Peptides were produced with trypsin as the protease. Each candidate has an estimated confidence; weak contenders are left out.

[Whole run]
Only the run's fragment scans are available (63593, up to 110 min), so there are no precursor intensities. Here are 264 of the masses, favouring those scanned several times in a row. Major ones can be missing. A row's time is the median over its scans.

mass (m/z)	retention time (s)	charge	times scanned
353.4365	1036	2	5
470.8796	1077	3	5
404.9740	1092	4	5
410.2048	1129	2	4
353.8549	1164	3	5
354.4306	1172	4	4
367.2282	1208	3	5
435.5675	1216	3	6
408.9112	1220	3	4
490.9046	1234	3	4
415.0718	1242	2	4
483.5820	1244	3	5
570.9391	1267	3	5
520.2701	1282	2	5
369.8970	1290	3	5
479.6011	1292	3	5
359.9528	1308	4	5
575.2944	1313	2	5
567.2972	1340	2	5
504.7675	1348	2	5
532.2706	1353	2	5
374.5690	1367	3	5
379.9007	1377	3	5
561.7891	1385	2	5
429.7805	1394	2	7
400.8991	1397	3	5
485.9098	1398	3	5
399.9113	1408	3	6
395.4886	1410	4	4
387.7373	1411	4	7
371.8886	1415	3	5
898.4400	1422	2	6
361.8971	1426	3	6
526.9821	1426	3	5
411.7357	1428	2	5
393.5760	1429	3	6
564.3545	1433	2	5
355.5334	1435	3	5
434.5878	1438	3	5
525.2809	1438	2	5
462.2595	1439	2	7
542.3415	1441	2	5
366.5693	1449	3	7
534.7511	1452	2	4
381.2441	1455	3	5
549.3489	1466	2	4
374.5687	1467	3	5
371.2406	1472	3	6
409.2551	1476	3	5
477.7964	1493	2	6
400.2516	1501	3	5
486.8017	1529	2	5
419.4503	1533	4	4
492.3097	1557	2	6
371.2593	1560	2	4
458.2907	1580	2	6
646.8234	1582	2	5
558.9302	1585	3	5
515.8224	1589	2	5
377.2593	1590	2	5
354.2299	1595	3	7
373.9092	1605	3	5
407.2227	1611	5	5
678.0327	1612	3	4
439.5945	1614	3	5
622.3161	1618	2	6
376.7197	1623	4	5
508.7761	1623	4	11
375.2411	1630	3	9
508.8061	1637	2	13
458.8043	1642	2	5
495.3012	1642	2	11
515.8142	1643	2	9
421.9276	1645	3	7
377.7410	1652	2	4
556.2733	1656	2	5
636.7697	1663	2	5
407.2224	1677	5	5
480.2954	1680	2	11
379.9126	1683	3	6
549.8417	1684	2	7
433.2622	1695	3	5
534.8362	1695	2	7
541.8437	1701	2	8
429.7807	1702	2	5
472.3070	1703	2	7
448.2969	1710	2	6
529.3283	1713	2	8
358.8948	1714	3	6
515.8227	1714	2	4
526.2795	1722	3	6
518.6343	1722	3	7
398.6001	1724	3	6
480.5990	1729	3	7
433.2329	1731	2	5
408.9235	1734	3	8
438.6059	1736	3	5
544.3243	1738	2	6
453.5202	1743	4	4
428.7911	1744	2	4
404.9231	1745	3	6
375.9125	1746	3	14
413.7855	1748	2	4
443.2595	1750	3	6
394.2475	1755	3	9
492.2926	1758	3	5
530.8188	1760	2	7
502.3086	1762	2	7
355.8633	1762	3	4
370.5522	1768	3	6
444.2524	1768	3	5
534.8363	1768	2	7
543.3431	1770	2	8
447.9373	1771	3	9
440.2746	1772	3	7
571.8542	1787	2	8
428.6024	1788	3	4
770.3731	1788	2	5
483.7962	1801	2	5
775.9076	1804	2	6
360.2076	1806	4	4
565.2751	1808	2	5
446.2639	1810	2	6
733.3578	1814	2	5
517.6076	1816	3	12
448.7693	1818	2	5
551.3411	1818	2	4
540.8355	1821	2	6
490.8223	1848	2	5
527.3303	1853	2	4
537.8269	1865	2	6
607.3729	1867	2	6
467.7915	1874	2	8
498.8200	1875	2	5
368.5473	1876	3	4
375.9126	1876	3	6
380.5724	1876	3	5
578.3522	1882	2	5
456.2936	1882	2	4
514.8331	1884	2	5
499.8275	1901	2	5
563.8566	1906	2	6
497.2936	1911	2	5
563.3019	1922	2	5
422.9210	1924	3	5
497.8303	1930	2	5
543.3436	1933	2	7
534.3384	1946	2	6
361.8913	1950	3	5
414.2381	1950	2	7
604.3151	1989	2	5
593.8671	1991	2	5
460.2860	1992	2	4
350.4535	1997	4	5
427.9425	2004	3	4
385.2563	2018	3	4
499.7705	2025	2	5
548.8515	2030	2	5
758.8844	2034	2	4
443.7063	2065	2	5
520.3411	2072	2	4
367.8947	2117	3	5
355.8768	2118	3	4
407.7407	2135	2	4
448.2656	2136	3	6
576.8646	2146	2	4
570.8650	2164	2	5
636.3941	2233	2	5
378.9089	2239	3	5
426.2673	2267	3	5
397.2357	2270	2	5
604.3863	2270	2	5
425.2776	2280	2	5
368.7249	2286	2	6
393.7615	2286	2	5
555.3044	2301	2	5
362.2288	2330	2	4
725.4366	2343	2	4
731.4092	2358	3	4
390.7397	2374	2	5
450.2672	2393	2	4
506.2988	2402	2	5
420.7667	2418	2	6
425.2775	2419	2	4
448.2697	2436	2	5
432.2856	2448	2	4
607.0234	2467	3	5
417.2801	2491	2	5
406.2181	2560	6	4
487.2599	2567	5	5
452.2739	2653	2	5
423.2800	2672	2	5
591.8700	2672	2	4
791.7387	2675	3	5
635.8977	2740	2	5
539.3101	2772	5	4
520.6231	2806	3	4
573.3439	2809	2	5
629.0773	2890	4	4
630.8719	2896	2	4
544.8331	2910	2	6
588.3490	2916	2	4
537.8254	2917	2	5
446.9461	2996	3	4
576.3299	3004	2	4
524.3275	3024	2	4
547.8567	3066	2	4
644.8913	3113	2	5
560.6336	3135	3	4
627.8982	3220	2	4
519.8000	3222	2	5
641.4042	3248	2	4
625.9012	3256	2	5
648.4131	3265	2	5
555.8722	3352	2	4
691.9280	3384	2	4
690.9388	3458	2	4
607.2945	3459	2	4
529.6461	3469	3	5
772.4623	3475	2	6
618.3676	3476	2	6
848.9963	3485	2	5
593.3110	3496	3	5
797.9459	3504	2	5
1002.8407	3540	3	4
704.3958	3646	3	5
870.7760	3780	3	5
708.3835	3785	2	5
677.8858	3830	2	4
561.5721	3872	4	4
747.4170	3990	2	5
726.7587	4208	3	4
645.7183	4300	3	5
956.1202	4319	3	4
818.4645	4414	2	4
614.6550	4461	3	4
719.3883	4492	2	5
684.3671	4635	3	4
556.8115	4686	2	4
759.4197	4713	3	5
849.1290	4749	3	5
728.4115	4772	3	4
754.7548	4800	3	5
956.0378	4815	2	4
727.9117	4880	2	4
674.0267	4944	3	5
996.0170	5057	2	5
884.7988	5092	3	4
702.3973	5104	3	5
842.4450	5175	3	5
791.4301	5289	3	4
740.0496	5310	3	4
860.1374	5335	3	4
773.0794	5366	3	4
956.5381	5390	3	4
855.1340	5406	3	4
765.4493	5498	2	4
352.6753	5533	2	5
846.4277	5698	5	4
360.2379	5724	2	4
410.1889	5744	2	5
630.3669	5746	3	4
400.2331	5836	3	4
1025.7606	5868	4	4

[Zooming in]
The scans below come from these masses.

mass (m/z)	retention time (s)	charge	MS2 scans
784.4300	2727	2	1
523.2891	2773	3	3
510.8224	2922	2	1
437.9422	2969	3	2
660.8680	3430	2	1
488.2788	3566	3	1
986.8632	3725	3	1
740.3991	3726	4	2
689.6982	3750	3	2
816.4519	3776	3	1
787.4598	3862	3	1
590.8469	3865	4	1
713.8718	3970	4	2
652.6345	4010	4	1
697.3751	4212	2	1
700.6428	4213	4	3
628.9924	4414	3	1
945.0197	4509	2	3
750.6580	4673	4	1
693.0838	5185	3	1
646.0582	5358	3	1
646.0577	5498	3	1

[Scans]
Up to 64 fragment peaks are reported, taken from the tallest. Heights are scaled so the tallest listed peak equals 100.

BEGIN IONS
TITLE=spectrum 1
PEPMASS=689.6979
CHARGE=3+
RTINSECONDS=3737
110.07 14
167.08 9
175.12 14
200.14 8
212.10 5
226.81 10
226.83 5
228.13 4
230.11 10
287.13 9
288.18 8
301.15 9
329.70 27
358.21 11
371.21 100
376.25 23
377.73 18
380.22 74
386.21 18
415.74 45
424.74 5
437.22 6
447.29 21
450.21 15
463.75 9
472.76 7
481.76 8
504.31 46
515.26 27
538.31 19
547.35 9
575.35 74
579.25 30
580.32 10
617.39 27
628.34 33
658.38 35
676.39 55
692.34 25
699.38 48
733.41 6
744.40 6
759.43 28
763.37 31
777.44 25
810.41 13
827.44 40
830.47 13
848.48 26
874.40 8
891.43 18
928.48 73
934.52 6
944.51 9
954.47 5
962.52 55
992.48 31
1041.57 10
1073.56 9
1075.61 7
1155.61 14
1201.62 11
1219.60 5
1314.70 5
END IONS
Candidates:
  (tmtpro)-AAGATTANITQAIEQM(ox)R: very strong, 99%
Peak annotations: 575.35 b4+ | 928.48 y8-CH4SO+ | 676.39 b5+ | 962.52 b8+ | 699.38 y6-CH4SO+ | 504.31 b3+ | 827.44 y7-CH4SO+ | 658.38 b5-H2O+ | 628.34 y5-CH4SO+ | 763.37 y6+ | 992.48 y8+ | 579.25 y4+ | 759.43 b6-H2O+ | 515.26 y4-CH4SO+ | 848.48 b7+ | 692.34 y5+ | 777.44 b6+ | 376.25 b1+ | 447.29 b2+ | 386.21 y3-CH4SO+ | 891.43 y7+ | 450.21 y3+ | 1155.61 y10-CH4SO+ | 175.12 y1+ | 830.47 b7-H2O+ | 230.11 TQ internal | 1041.57 y9-CH4SO+ | 287.13 TAN internal | 547.35 a4+ | 301.15 TQA internal | 944.51 b8-H2O+ | 874.40 y7-NH3+ | 200.14 NI-CO internal | 1075.61 b9+ | 437.22 y7-H2O++ | 934.52 a8+ | 1219.60 y10+ | 212.10 TQ-H2O internal | 228.13 NI internal
Probable co-eluting peptide: (tmtpro)-AAGLHLQESIAEQGALR (3+), giving 617.39 b4+ | 744.40 y7+ | 1073.56 y10+ | 1201.62 y11+ | 1314.70 y12+

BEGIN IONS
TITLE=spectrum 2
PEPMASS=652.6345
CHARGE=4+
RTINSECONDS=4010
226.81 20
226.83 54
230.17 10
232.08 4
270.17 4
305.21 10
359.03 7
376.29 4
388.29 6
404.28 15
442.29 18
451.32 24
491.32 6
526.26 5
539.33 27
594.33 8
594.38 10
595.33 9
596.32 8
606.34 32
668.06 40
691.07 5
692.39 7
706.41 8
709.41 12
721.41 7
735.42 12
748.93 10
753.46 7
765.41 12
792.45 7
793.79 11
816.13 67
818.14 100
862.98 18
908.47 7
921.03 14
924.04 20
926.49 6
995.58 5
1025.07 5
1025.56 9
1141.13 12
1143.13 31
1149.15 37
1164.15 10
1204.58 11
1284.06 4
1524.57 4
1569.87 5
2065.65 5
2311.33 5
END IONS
Candidates:
  (tmtpro)-VSN(deam)K(tmtpro)EESLVEIYK(tmtpro)R: very strong, 98%
Peak annotations: 668.06 y11+++ | 606.34 b3+ | 442.29 y4++ | 862.98 b10++ | 404.28 b1+ | 735.42 y13+++ | 748.93 b8++ | 305.21 cleaved tag | 706.41 y12+++ | 753.46 y3-NH3+ | 692.39 b7++ | 491.32 b2+ | 995.58 y5-NH3+ | 376.29 a1+

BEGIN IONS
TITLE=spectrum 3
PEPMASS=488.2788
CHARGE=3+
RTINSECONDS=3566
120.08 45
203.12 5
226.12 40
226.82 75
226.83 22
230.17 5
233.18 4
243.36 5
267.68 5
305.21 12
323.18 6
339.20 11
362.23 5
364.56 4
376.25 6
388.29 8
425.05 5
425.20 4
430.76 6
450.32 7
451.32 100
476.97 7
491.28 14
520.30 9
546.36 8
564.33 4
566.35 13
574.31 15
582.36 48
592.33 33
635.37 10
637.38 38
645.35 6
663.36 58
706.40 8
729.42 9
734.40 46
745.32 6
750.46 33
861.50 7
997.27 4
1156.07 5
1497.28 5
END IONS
Candidates:
  (tmtpro)-GETAAFMK(tmtpro): very strong, 99%
Peak annotations: 451.32 y1+ | 663.36 b4+ | 582.36 y2+ | 734.40 b5+ | 120.08 Imm-F | 592.33 b3+ | 574.31 b3-H2O+ | 491.28 b2+ | 305.21 cleaved tag | 635.37 a4+ | 729.42 y3+ | 706.40 a5+ | 645.35 b4-H2O+ | 362.23 b1+ | 564.33 a3+

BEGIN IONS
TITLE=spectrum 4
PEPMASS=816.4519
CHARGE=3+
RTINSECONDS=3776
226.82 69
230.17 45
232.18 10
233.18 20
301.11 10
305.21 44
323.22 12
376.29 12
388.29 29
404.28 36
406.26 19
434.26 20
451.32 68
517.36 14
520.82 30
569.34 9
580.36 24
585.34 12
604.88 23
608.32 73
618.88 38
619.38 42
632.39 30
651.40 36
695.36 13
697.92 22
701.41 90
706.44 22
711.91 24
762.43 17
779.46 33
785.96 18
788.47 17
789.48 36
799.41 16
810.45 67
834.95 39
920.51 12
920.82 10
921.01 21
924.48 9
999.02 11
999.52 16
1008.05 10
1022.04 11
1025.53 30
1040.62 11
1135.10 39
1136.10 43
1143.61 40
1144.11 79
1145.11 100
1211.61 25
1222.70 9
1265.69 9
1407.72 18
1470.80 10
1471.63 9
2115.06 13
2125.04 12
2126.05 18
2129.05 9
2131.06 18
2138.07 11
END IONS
Candidates:
  (tmtpro)-TSDK(tmtpro)PVWMDQAEK(tmtpro): very strong, 99%
Peak annotations: 608.32 b3+ | 451.32 y1+ | 810.45 prec-H2O+++ | 305.21 cleaved tag | 619.38 b6++ 13C | 834.95 b9++ | 618.88 b6++ | 651.40 y3+ | 779.46 y4+ | 1025.53 y6+ | 520.82 b4++ | 1211.61 y7+ | 580.36 y2+ | 711.91 b7++ | 921.01 y10++ 13C | 406.26 b1+ | 1407.72 y9+ | 762.43 y4-NH3+ | 999.52 b12++ 13C | 695.36 y9-H2O++ | 920.51 y10++ | 1040.62 b4+ | 999.02 b12++ | 569.34 b5++

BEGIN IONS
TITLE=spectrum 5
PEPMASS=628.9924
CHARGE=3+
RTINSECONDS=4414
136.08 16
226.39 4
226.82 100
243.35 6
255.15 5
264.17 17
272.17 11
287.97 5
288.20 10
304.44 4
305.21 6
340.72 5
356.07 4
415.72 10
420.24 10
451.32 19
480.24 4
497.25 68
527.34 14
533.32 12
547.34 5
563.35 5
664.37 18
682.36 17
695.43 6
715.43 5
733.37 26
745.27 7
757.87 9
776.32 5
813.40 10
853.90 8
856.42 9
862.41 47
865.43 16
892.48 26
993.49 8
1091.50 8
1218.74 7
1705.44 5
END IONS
Candidates:
  (tmtpro)-DLMLDYMGDRVPR: very strong, 99%
Peak annotations: 497.25 y8++ | 733.37 y12++ | 892.48 b5+ | 664.37 b3+ | 682.36 y6-NH3+ | 264.17 y4++ | 136.08 Imm-Y | 527.34 y4+ | 533.32 b2+ | 272.17 y2+ | 813.40 y7-NH3+ | 415.72 y7++ | 420.24 b1+ | 757.87 b10++ | 1091.50 y9-NH3+ | 993.49 y8+ | 305.21 cleaved tag | 255.15 y2-NH3+

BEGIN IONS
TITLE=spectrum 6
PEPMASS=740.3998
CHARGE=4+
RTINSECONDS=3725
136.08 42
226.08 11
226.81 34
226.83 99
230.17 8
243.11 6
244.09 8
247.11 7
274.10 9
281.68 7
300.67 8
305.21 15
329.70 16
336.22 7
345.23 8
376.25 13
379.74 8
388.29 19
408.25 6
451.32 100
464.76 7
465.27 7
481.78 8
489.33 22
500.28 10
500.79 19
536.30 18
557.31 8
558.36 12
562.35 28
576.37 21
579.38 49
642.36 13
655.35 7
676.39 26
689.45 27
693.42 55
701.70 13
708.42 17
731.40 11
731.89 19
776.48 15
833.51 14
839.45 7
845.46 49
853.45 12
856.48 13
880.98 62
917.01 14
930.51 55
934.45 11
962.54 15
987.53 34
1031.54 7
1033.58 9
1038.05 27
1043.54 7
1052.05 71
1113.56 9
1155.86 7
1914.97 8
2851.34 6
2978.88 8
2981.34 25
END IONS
Candidates:
  (tmtpro)-AISLSGEAQSGRIDAVNEYNQK(tmtpro): very strong, 99%
Peak annotations: 451.32 y1+ | 1052.05 b18++ | 880.98 b15++ | 693.42 y3+ | 930.51 b16++ | 845.46 b14++ | 579.38 y2+ | 136.08 Imm-Y | 987.53 b17++ | 562.35 y2-NH3+ | 689.45 b4+ | 676.39 y3-NH3+ | 489.33 b2+ | 576.37 b3+ | 731.89 b12++ 13C | 305.21 cleaved tag | 776.48 b5+ | 962.54 b7+ | 833.51 b6+ | 376.25 b1+ | 856.48 y4+ | 558.36 b3-H2O+ | 731.40 b12++ | 226.08 NE-H2O internal | 274.10 SGE internal | 1033.58 b8+ | 244.09 NE internal | 281.68 y2-NH3++ | 1043.54 b18-NH3++ | 839.45 y4-NH3+ | 243.11 NQ internal

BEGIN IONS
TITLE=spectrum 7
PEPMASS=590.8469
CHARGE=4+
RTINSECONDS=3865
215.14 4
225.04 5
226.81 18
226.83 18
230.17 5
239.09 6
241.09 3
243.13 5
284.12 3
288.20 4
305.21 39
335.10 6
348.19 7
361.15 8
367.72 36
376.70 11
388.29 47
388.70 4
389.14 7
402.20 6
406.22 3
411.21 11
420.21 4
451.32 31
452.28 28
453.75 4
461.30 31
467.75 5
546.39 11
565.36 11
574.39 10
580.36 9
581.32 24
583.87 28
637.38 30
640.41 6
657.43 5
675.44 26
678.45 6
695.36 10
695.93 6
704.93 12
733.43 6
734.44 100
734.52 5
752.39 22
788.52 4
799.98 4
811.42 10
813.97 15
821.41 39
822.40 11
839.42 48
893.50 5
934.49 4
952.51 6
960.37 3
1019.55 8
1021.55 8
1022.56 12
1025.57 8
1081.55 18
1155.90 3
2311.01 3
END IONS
Candidates:
  (tmtpro)-FENGSIEIK(tmtpro)PGEK(tmtpro): very strong, 99%
Peak annotations: 734.44 y4+ | 839.42 b5+ | 821.41 b5-H2O+ | 305.21 cleaved tag | 367.72 y4++ | 451.32 y1+ | 637.38 y3+ | 452.28 b1+ | 583.87 y5++ | 675.44 EIK(tmtpro) internal | 581.32 b2+ | 752.39 b4+ | 1081.55 b7+ | 813.97 b9++ | 704.93 y7++ | 822.40 b5-NH3+ | 546.39 IK(tmtpro) internal | 811.42 a5+ | 695.36 b3+ | 580.36 y2+ | 952.51 b6+ | 640.41 y6++ | 695.93 y7-H2O++ | 243.13 IE internal | 657.43 EIK(tmtpro)-H2O internal | 934.49 b6-H2O+ | 215.14 IE-CO internal | 788.52 IEIK(tmtpro) internal | 284.12 PGE internal

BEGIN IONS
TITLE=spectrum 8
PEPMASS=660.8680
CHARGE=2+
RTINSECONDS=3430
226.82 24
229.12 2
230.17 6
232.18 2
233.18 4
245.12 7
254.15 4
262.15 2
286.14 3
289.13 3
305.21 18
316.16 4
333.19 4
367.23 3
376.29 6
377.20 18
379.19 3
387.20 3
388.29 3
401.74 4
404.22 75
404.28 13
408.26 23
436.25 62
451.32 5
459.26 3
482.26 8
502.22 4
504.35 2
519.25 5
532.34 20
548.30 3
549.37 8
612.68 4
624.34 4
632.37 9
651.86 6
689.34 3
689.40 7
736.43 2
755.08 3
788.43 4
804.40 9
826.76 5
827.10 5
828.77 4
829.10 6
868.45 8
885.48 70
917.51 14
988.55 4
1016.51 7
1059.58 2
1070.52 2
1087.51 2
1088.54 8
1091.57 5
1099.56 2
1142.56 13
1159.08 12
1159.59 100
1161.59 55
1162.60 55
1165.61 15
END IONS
Candidates:
  (tmtpro)-MPVGIDAASR: very strong, 99%
Peak annotations: 404.22 y4+ | 885.48 y9+ | 436.25 b1+ | 408.26 a1+ | 305.21 cleaved tag | 917.51 b6+ | 632.37 b3+ | 482.26 PVGID internal | 868.45 y9-NH3+ | 689.40 b4+ | 245.12 y2-NH3+ | 651.86 prec-H2O++ | 519.25 y5+ | 502.22 y5-NH3+ | 316.16 y3-NH3+ | 254.15 PVG internal | 988.55 b7+ | 788.43 y8+ | 333.19 y3+ | 286.14 GID internal | 367.23 PVGI internal | 387.20 y4-NH3+ | 1059.58 b8+ | 262.15 y2+

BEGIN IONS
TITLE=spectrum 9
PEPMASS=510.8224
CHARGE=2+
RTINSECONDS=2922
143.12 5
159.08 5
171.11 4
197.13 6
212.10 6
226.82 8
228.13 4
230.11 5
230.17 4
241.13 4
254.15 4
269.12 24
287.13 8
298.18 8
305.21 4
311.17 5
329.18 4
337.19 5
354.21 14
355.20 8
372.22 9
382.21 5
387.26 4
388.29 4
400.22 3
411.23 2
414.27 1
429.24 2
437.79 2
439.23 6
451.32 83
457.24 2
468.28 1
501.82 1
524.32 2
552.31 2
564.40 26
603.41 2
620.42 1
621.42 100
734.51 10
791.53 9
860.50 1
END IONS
Candidates:
  GATGLGLK(tmtpro): very strong, 99%
Peak annotations: 621.42 y3+ | 451.32 y1+ | 564.40 y2+ | 269.12 b4-H2O+ | 734.51 y4+ | 791.53 y5+ | 372.22 a5+ | 287.13 b4+ | 212.10 b3-H2O+ | 439.23 b6-H2O+ | 230.11 b3+ | 143.12 GL-CO internal | 382.21 b5-H2O+ | 159.08 TG internal | 171.11 GL internal | 228.13 GLG internal | 329.18 TGLG internal | 305.21 cleaved tag | 400.22 b5+ | 457.24 b6+ | 429.24 a6+ | 437.79 y6-H2O++ | 552.31 b7-H2O+ | 603.41 y3-H2O+ | 501.82 prec-H2O++

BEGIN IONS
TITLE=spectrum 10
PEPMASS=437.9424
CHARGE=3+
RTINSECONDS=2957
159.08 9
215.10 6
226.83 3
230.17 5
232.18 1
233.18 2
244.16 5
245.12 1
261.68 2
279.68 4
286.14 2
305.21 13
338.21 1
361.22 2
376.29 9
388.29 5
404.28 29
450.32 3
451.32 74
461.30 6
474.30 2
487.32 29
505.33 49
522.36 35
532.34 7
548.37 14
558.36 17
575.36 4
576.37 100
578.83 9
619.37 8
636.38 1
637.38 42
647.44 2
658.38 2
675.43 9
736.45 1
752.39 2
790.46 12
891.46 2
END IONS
Candidates:
  (tmtpro)-VTAVDAK(tmtpro): very strong, 99%
Peak annotations: 576.37 b3+ | 451.32 y1+ | 505.33 b2+ | 637.38 y3+ | 522.36 y2+ | 487.32 b2-H2O+ | 404.28 b1+ | 558.36 b3-H2O+ | 548.37 a3+ | 305.21 cleaved tag | 790.46 b5+ | 675.43 b4+ | 376.29 a1+ | 619.37 y3-H2O+ | 215.10 VD internal | 647.44 a4+ | 261.68 y2++ | 286.14 AVD internal | 736.45 y4+

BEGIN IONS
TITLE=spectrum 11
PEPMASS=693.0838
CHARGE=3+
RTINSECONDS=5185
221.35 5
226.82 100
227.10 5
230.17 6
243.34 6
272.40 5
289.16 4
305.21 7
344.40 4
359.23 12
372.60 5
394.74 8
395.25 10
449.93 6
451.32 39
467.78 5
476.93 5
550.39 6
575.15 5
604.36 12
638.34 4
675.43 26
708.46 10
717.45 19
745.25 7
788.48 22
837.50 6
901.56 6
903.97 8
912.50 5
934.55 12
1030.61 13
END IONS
Candidates:
  (tmtpro)-DIALALEIPEGTVK(tmtpro): very strong, 99%
Peak annotations: 451.32 y1+ | 788.48 b5+ | 717.45 b4+ | 1030.61 b7+ | 934.55 y6+ | 604.36 b3+ | 708.46 y4+ | 305.21 cleaved tag | 550.39 y2+ | 837.50 y5+ | 467.78 y6++

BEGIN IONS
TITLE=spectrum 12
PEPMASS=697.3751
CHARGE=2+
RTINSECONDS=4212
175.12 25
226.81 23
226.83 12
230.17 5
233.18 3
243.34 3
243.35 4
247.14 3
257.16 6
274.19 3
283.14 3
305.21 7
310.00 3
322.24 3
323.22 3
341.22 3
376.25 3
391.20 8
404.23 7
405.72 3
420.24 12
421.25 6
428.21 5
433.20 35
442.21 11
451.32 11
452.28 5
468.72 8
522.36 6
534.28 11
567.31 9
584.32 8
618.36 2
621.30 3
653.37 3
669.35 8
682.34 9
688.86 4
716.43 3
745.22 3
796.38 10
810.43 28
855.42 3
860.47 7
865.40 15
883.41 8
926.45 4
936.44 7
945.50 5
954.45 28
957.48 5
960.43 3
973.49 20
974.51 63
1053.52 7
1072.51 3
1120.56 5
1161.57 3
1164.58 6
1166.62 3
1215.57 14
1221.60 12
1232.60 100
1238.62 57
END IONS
Candidates:
  (tmtpro)-DNYIYFVR: very strong, 99%
Peak annotations: 974.51 y7+ | 810.43 b4+ | 175.12 y1+ | 973.49 b5+ | 420.24 b1+ | 534.28 b2+ | 391.20 NYI internal | 669.35 a3+ | 584.32 y4+ | 305.21 cleaved tag | 404.23 y3-NH3+ | 860.47 y6+ | 421.25 y3+ | 257.16 y2-NH3+ | 957.48 y7-NH3+ | 945.50 a5+ | 1120.56 b6+ | 688.86 prec-NH3++ | 274.19 y2+

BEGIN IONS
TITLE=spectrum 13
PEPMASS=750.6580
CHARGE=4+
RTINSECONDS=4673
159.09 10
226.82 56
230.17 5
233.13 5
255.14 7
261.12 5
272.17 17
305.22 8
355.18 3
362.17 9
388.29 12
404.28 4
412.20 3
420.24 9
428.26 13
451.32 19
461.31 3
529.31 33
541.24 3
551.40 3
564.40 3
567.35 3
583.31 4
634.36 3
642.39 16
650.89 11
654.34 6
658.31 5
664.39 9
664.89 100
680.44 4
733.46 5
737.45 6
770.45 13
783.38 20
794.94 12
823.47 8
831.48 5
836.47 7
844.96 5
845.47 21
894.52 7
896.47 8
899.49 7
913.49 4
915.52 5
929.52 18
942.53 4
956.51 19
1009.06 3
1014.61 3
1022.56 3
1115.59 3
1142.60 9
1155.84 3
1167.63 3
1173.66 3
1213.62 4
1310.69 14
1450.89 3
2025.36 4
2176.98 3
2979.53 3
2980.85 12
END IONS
Candidates:
  (tmtpro)-DYAEIK(tmtpro)PYTPAWGEQITGVPR: very strong, 99%
Peak annotations: 664.89 b6++ | 529.31 y5+ | 845.47 b9++ | 783.38 b4+ | 956.51 y9+ | 929.52 b11++ | 272.17 y2+ | 642.39 y6+ | 1310.69 y12+ | 428.26 y4+ | 770.45 y7+ | 794.94 b8++ | 159.09 Imm-W | 1142.60 y10+ | 362.17 PYT internal | 420.24 b1+ | 896.47 b5+ | 305.22 cleaved tag | 899.49 y8+ | 836.47 b9-H2O++ | 255.14 y2-NH3+ | 654.34 b3+ | 261.12 PY internal | 233.13 PY-CO internal | 583.31 b2+ | 1213.62 y11+ | 1173.66 y18++ | 1022.56 b12++ | 1115.59 b14++ | 355.18 PAW internal | 541.24 PAWGE internal | 412.20 PAWG internal

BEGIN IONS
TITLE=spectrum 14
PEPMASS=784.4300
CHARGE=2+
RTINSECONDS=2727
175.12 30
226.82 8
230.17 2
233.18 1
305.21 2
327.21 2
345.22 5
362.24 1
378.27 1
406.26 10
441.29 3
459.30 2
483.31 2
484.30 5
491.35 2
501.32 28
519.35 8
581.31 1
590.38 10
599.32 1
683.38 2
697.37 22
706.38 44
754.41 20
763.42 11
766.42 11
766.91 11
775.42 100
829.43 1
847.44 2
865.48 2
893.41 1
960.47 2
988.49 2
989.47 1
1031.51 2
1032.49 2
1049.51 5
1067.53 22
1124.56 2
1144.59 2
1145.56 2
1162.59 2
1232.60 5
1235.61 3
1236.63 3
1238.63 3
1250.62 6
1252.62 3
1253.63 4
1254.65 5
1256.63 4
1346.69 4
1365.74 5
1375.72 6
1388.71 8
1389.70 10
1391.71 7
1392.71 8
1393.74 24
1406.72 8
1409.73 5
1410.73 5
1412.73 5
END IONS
Candidates:
  (tmtpro)-TIAMGSSDGLRR: very strong, 99%
Peak annotations: 775.42 prec-H2O++ | 175.12 y1+ | 501.32 y4+ | 1393.74 b11+ | 1067.53 b8+ | 697.37 b11++ | 406.26 b1+ | 590.38 b3+ | 519.35 b2+ | 1375.72 b11-H2O+ | 484.30 y4-NH3+ | 1049.51 y10+ | 1365.74 a11+ | 1162.59 y11+ | 327.21 GLR internal | 305.21 cleaved tag | 1032.49 y10-NH3+ | 1144.59 y11-H2O+ | 491.35 a2+ | 1031.51 y10-H2O+ | 483.31 y4-H2O+ | 960.47 y9-H2O+ | 1145.56 y11-NH3+ | 847.44 y8+ | 1124.56 b9+ | 865.48 b6+ | 829.43 y8-H2O+ | 378.27 a1+ | 599.32 y5-NH3+

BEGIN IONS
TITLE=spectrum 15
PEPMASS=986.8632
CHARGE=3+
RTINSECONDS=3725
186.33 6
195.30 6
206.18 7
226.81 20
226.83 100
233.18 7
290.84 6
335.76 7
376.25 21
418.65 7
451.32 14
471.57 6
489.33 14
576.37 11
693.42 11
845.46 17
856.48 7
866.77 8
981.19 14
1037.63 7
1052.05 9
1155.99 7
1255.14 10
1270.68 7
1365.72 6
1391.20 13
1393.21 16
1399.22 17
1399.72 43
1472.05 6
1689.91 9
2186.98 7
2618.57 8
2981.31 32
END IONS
Same neutral mass as scan 6, in a different charge state and at about the same time. Recurring here: scan 6's b1+, b2+, b3+, b14++, b18++, y1+, y3+ and y4+.
Candidates:
  (tmtpro)-AISLSGEAQSGRIDAVNEYNQK(tmtpro): strong, 90%
Peak annotations: 376.25 b1+ | 845.46 b14++ | 451.32 y1+ | 981.19 prec-NH3+++ | 489.33 b2+ | 693.42 y3+ | 576.37 b3+ | 1689.91 b14+ | 1052.05 b18++ | 856.48 y4+

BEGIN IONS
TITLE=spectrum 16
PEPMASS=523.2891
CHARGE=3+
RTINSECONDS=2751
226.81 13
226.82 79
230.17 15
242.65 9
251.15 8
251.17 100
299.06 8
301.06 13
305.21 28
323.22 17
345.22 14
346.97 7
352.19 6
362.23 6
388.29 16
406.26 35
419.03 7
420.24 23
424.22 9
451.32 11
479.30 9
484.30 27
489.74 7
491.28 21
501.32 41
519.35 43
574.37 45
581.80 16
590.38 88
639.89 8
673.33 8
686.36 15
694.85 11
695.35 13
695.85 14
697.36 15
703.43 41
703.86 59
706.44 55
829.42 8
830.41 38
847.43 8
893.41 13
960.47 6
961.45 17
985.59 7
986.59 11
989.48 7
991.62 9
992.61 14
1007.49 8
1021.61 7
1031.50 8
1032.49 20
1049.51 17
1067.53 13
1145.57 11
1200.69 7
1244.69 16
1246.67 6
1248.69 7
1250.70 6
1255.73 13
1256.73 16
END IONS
Same neutral mass as scan 14, at another charge and at about the same time. Recurring here: that scan's b1+, b2+, b3+, b8+, y4+, y8+ and y10+.
Candidates:
  (tmtpro)-TIAMGSSDGLRR: very strong, 99%
Peak annotations: 251.17 y4++ | 590.38 b3+ | 519.35 b2+ | 501.32 y4+ | 830.41 y8-NH3+ | 406.26 b1+ | 305.21 cleaved tag | 484.30 y4-NH3+ | 1032.49 y10-NH3+ | 961.45 y9-NH3+ | 1049.51 y10+ | 581.80 y11++ | 686.36 y6-NH3+ | 1067.53 b8+ | 1145.57 y11-NH3+ | 424.22 y8++ | 242.65 y4-NH3++ | 1031.50 y10-H2O+ | 847.43 y8+ | 829.42 y8-H2O+ | 489.74 y9++ | 352.19 y6++ | 960.47 y9-H2O+

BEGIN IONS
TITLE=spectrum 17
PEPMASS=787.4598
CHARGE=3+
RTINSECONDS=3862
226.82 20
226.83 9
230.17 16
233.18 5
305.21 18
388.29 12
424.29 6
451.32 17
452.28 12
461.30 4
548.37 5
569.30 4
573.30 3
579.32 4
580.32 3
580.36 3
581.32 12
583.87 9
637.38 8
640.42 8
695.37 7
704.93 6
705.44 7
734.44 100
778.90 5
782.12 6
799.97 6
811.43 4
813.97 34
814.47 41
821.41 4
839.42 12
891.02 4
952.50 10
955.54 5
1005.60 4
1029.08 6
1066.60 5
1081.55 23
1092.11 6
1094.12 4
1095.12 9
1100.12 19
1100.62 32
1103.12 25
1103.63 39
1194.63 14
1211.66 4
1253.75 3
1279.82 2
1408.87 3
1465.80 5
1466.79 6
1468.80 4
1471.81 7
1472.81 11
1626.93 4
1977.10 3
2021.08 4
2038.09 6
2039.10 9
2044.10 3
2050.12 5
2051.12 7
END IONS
The same neutral mass as scan 7, at another charge and at about the same time. Recurring here: scan 7's b9++, y1+, y2+, y3+, y4+, y5++, y6++ and y7++.
Candidates:
  (tmtpro)-FENGSIEIK(tmtpro)PGEK(tmtpro): very strong, 99%
Peak annotations: 734.44 y4+ | 814.47 b9++ 13C | 813.97 b9++ | 1081.55 b7+ | 305.21 cleaved tag | 451.32 y1+ | 1194.63 b8+ | 839.42 b5+ | 581.32 b2+ | 452.28 b1+ | 952.50 b6+ | 583.87 y5++ | 640.42 y6++ | 637.38 y3+ | 705.44 y7++ 13C | 695.37 b3+ | 424.29 a1+ | 704.93 y7++ | 821.41 b5-H2O+ | 1626.93 b9+ | 811.43 a5+ | 580.36 y2+ | 1408.87 y7+ | 1279.82 y6+

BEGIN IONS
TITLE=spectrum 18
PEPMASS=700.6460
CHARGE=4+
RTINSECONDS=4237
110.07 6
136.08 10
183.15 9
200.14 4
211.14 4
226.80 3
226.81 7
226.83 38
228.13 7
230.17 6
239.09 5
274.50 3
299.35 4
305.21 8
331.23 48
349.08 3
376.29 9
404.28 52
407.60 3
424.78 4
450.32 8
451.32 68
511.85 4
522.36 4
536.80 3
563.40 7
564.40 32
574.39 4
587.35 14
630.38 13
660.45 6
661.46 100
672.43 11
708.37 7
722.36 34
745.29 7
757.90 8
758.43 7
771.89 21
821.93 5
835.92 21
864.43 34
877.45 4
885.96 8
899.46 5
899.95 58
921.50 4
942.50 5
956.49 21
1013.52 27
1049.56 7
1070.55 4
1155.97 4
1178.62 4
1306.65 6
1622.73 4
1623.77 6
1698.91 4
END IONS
Candidates:
  (tmtpro)-VPEQYQQEHVQGAINIPLK(tmtpro): very strong, 99%
Peak annotations: 661.46 y3+ | 451.32 y1+ | 899.95 b13++ | 404.28 b1+ | 331.23 y3++ | 722.36 b9++ | 864.43 b12++ | 564.40 y2+ | 1013.52 b15++ | 835.92 b11++ | 771.89 b10++ | 956.49 b14++ | 630.38 b3+ | 136.08 Imm-Y | 376.29 a1+ | 183.15 IP-CO internal | 305.21 cleaved tag | 1049.56 b6+ | 228.13 VQ internal | 758.43 b4+ | 1306.65 b8+ | 110.07 Imm-H | 921.50 b5+ | 200.14 VQ-CO internal | 211.14 IP internal

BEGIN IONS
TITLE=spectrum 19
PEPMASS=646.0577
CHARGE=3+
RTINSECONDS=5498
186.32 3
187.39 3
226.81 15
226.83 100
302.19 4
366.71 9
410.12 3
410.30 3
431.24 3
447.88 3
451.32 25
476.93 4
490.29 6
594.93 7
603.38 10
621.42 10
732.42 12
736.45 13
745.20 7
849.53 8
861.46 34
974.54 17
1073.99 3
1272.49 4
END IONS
Candidates:
  (tmtpro)-NALQ(deam)ELIIDGIK(tmtpro): very strong, 99%
Peak annotations: 861.46 b5+ | 451.32 y1+ | 974.54 b6+ | 736.45 y4+ | 732.42 b4+ | 621.42 y3+ | 603.38 b3+ | 849.53 y5+ | 490.29 b2+

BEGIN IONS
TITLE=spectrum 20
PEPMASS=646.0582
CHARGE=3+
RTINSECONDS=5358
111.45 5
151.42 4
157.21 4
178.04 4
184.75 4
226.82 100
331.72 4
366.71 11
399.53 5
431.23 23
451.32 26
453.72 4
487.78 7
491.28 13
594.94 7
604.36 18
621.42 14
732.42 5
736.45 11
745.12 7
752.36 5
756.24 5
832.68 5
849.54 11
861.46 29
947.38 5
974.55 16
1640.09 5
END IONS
The same precursor as scan 19, but 2 min earlier. A modification may sit on another residue here, which would move the fragments between the two sites. Shared peaks include that scan's b4+, b5+, b6+, y1+, y3+, y4+ and y5+.
Candidates:
  (tmtpro)-N(deam)ALQELIIDGIK(tmtpro): strong, 95%
Peak annotations: 861.46 b5+ | 451.32 y1+ | 604.36 b3+ | 974.55 b6+ | 621.42 y3+ | 491.28 b2+ | 849.54 y5+ | 736.45 y4+ | 732.42 b4+

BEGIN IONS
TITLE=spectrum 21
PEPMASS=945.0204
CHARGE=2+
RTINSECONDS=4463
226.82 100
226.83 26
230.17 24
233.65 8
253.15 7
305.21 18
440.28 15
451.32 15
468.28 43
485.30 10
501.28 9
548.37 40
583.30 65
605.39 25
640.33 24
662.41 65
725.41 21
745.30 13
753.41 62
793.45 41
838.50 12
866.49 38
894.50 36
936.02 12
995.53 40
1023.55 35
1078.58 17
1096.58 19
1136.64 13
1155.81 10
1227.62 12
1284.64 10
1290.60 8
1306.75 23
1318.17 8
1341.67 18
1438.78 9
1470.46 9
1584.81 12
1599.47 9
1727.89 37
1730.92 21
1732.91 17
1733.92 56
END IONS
Candidates:
  (tmtpro)-YDGLIETMGGPK(tmtpro): very strong, 99%
Peak annotations: 662.41 y4+ | 583.30 b2+ | 753.41 b4+ | 468.28 b1+ | 793.45 y5+ | 548.37 y2+ | 995.53 b6+ | 866.49 b5+ | 894.50 y6+ | 1023.55 y7+ | 605.39 y3+ | 640.33 b3+ | 1306.75 y10+ | 725.41 a4+ | 1096.58 b7+ | 305.21 cleaved tag | 1341.67 b10+ | 1078.58 b7-H2O+ | 451.32 y1+ | 440.28 a1+ | 1136.64 y8+ | 1227.62 b8+ | 838.50 a5+ | 936.02 prec-H2O++ | 1284.64 b9+

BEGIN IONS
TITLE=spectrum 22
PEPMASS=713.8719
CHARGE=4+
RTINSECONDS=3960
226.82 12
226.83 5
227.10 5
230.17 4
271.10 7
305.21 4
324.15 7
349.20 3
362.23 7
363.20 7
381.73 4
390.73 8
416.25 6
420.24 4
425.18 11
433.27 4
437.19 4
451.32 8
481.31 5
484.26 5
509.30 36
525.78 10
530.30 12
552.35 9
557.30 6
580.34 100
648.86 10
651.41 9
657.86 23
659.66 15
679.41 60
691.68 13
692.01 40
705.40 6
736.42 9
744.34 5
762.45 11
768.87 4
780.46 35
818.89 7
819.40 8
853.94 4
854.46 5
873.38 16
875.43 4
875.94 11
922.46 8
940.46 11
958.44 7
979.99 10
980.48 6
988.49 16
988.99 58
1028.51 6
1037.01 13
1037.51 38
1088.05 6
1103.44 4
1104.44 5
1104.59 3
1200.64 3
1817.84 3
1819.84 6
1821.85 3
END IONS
Candidates: no confident match

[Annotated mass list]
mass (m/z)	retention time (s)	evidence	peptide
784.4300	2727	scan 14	(tmtpro)-TIAMGSSDGLRR
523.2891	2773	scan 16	(tmtpro)-TIAMGSSDGLRR
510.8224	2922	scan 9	GATGLGLK(tmtpro)
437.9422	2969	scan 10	(tmtpro)-VTAVDAK(tmtpro)
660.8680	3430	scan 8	(tmtpro)-MPVGIDAASR
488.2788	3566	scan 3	(tmtpro)-GETAAFMK(tmtpro)
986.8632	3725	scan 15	(tmtpro)-AISLSGEAQSGRIDAVNEYNQK(tmtpro)
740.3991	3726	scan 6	(tmtpro)-AISLSGEAQSGRIDAVNEYNQK(tmtpro)
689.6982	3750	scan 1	(tmtpro)-AAGATTANITQAIEQM(ox)R
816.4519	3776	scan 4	(tmtpro)-TSDK(tmtpro)PVWMDQAEK(tmtpro)
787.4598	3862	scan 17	(tmtpro)-FENGSIEIK(tmtpro)PGEK(tmtpro)
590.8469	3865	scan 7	(tmtpro)-FENGSIEIK(tmtpro)PGEK(tmtpro)
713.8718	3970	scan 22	not assigned
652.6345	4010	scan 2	(tmtpro)-VSN(deam)K(tmtpro)EESLVEIYK(tmtpro)R
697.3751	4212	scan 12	(tmtpro)-DNYIYFVR
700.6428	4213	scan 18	(tmtpro)-VPEQYQQEHVQGAINIPLK(tmtpro)
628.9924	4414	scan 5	(tmtpro)-DLMLDYMGDRVPR
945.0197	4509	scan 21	(tmtpro)-YDGLIETMGGPK(tmtpro)
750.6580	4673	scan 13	(tmtpro)-DYAEIK(tmtpro)PYTPAWGEQITGVPR
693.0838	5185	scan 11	(tmtpro)-DIALALEIPEGTVK(tmtpro)
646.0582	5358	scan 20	(tmtpro)-N(deam)ALQELIIDGIK(tmtpro)
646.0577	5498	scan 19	(tmtpro)-NALQ(deam)ELIIDGIK(tmtpro)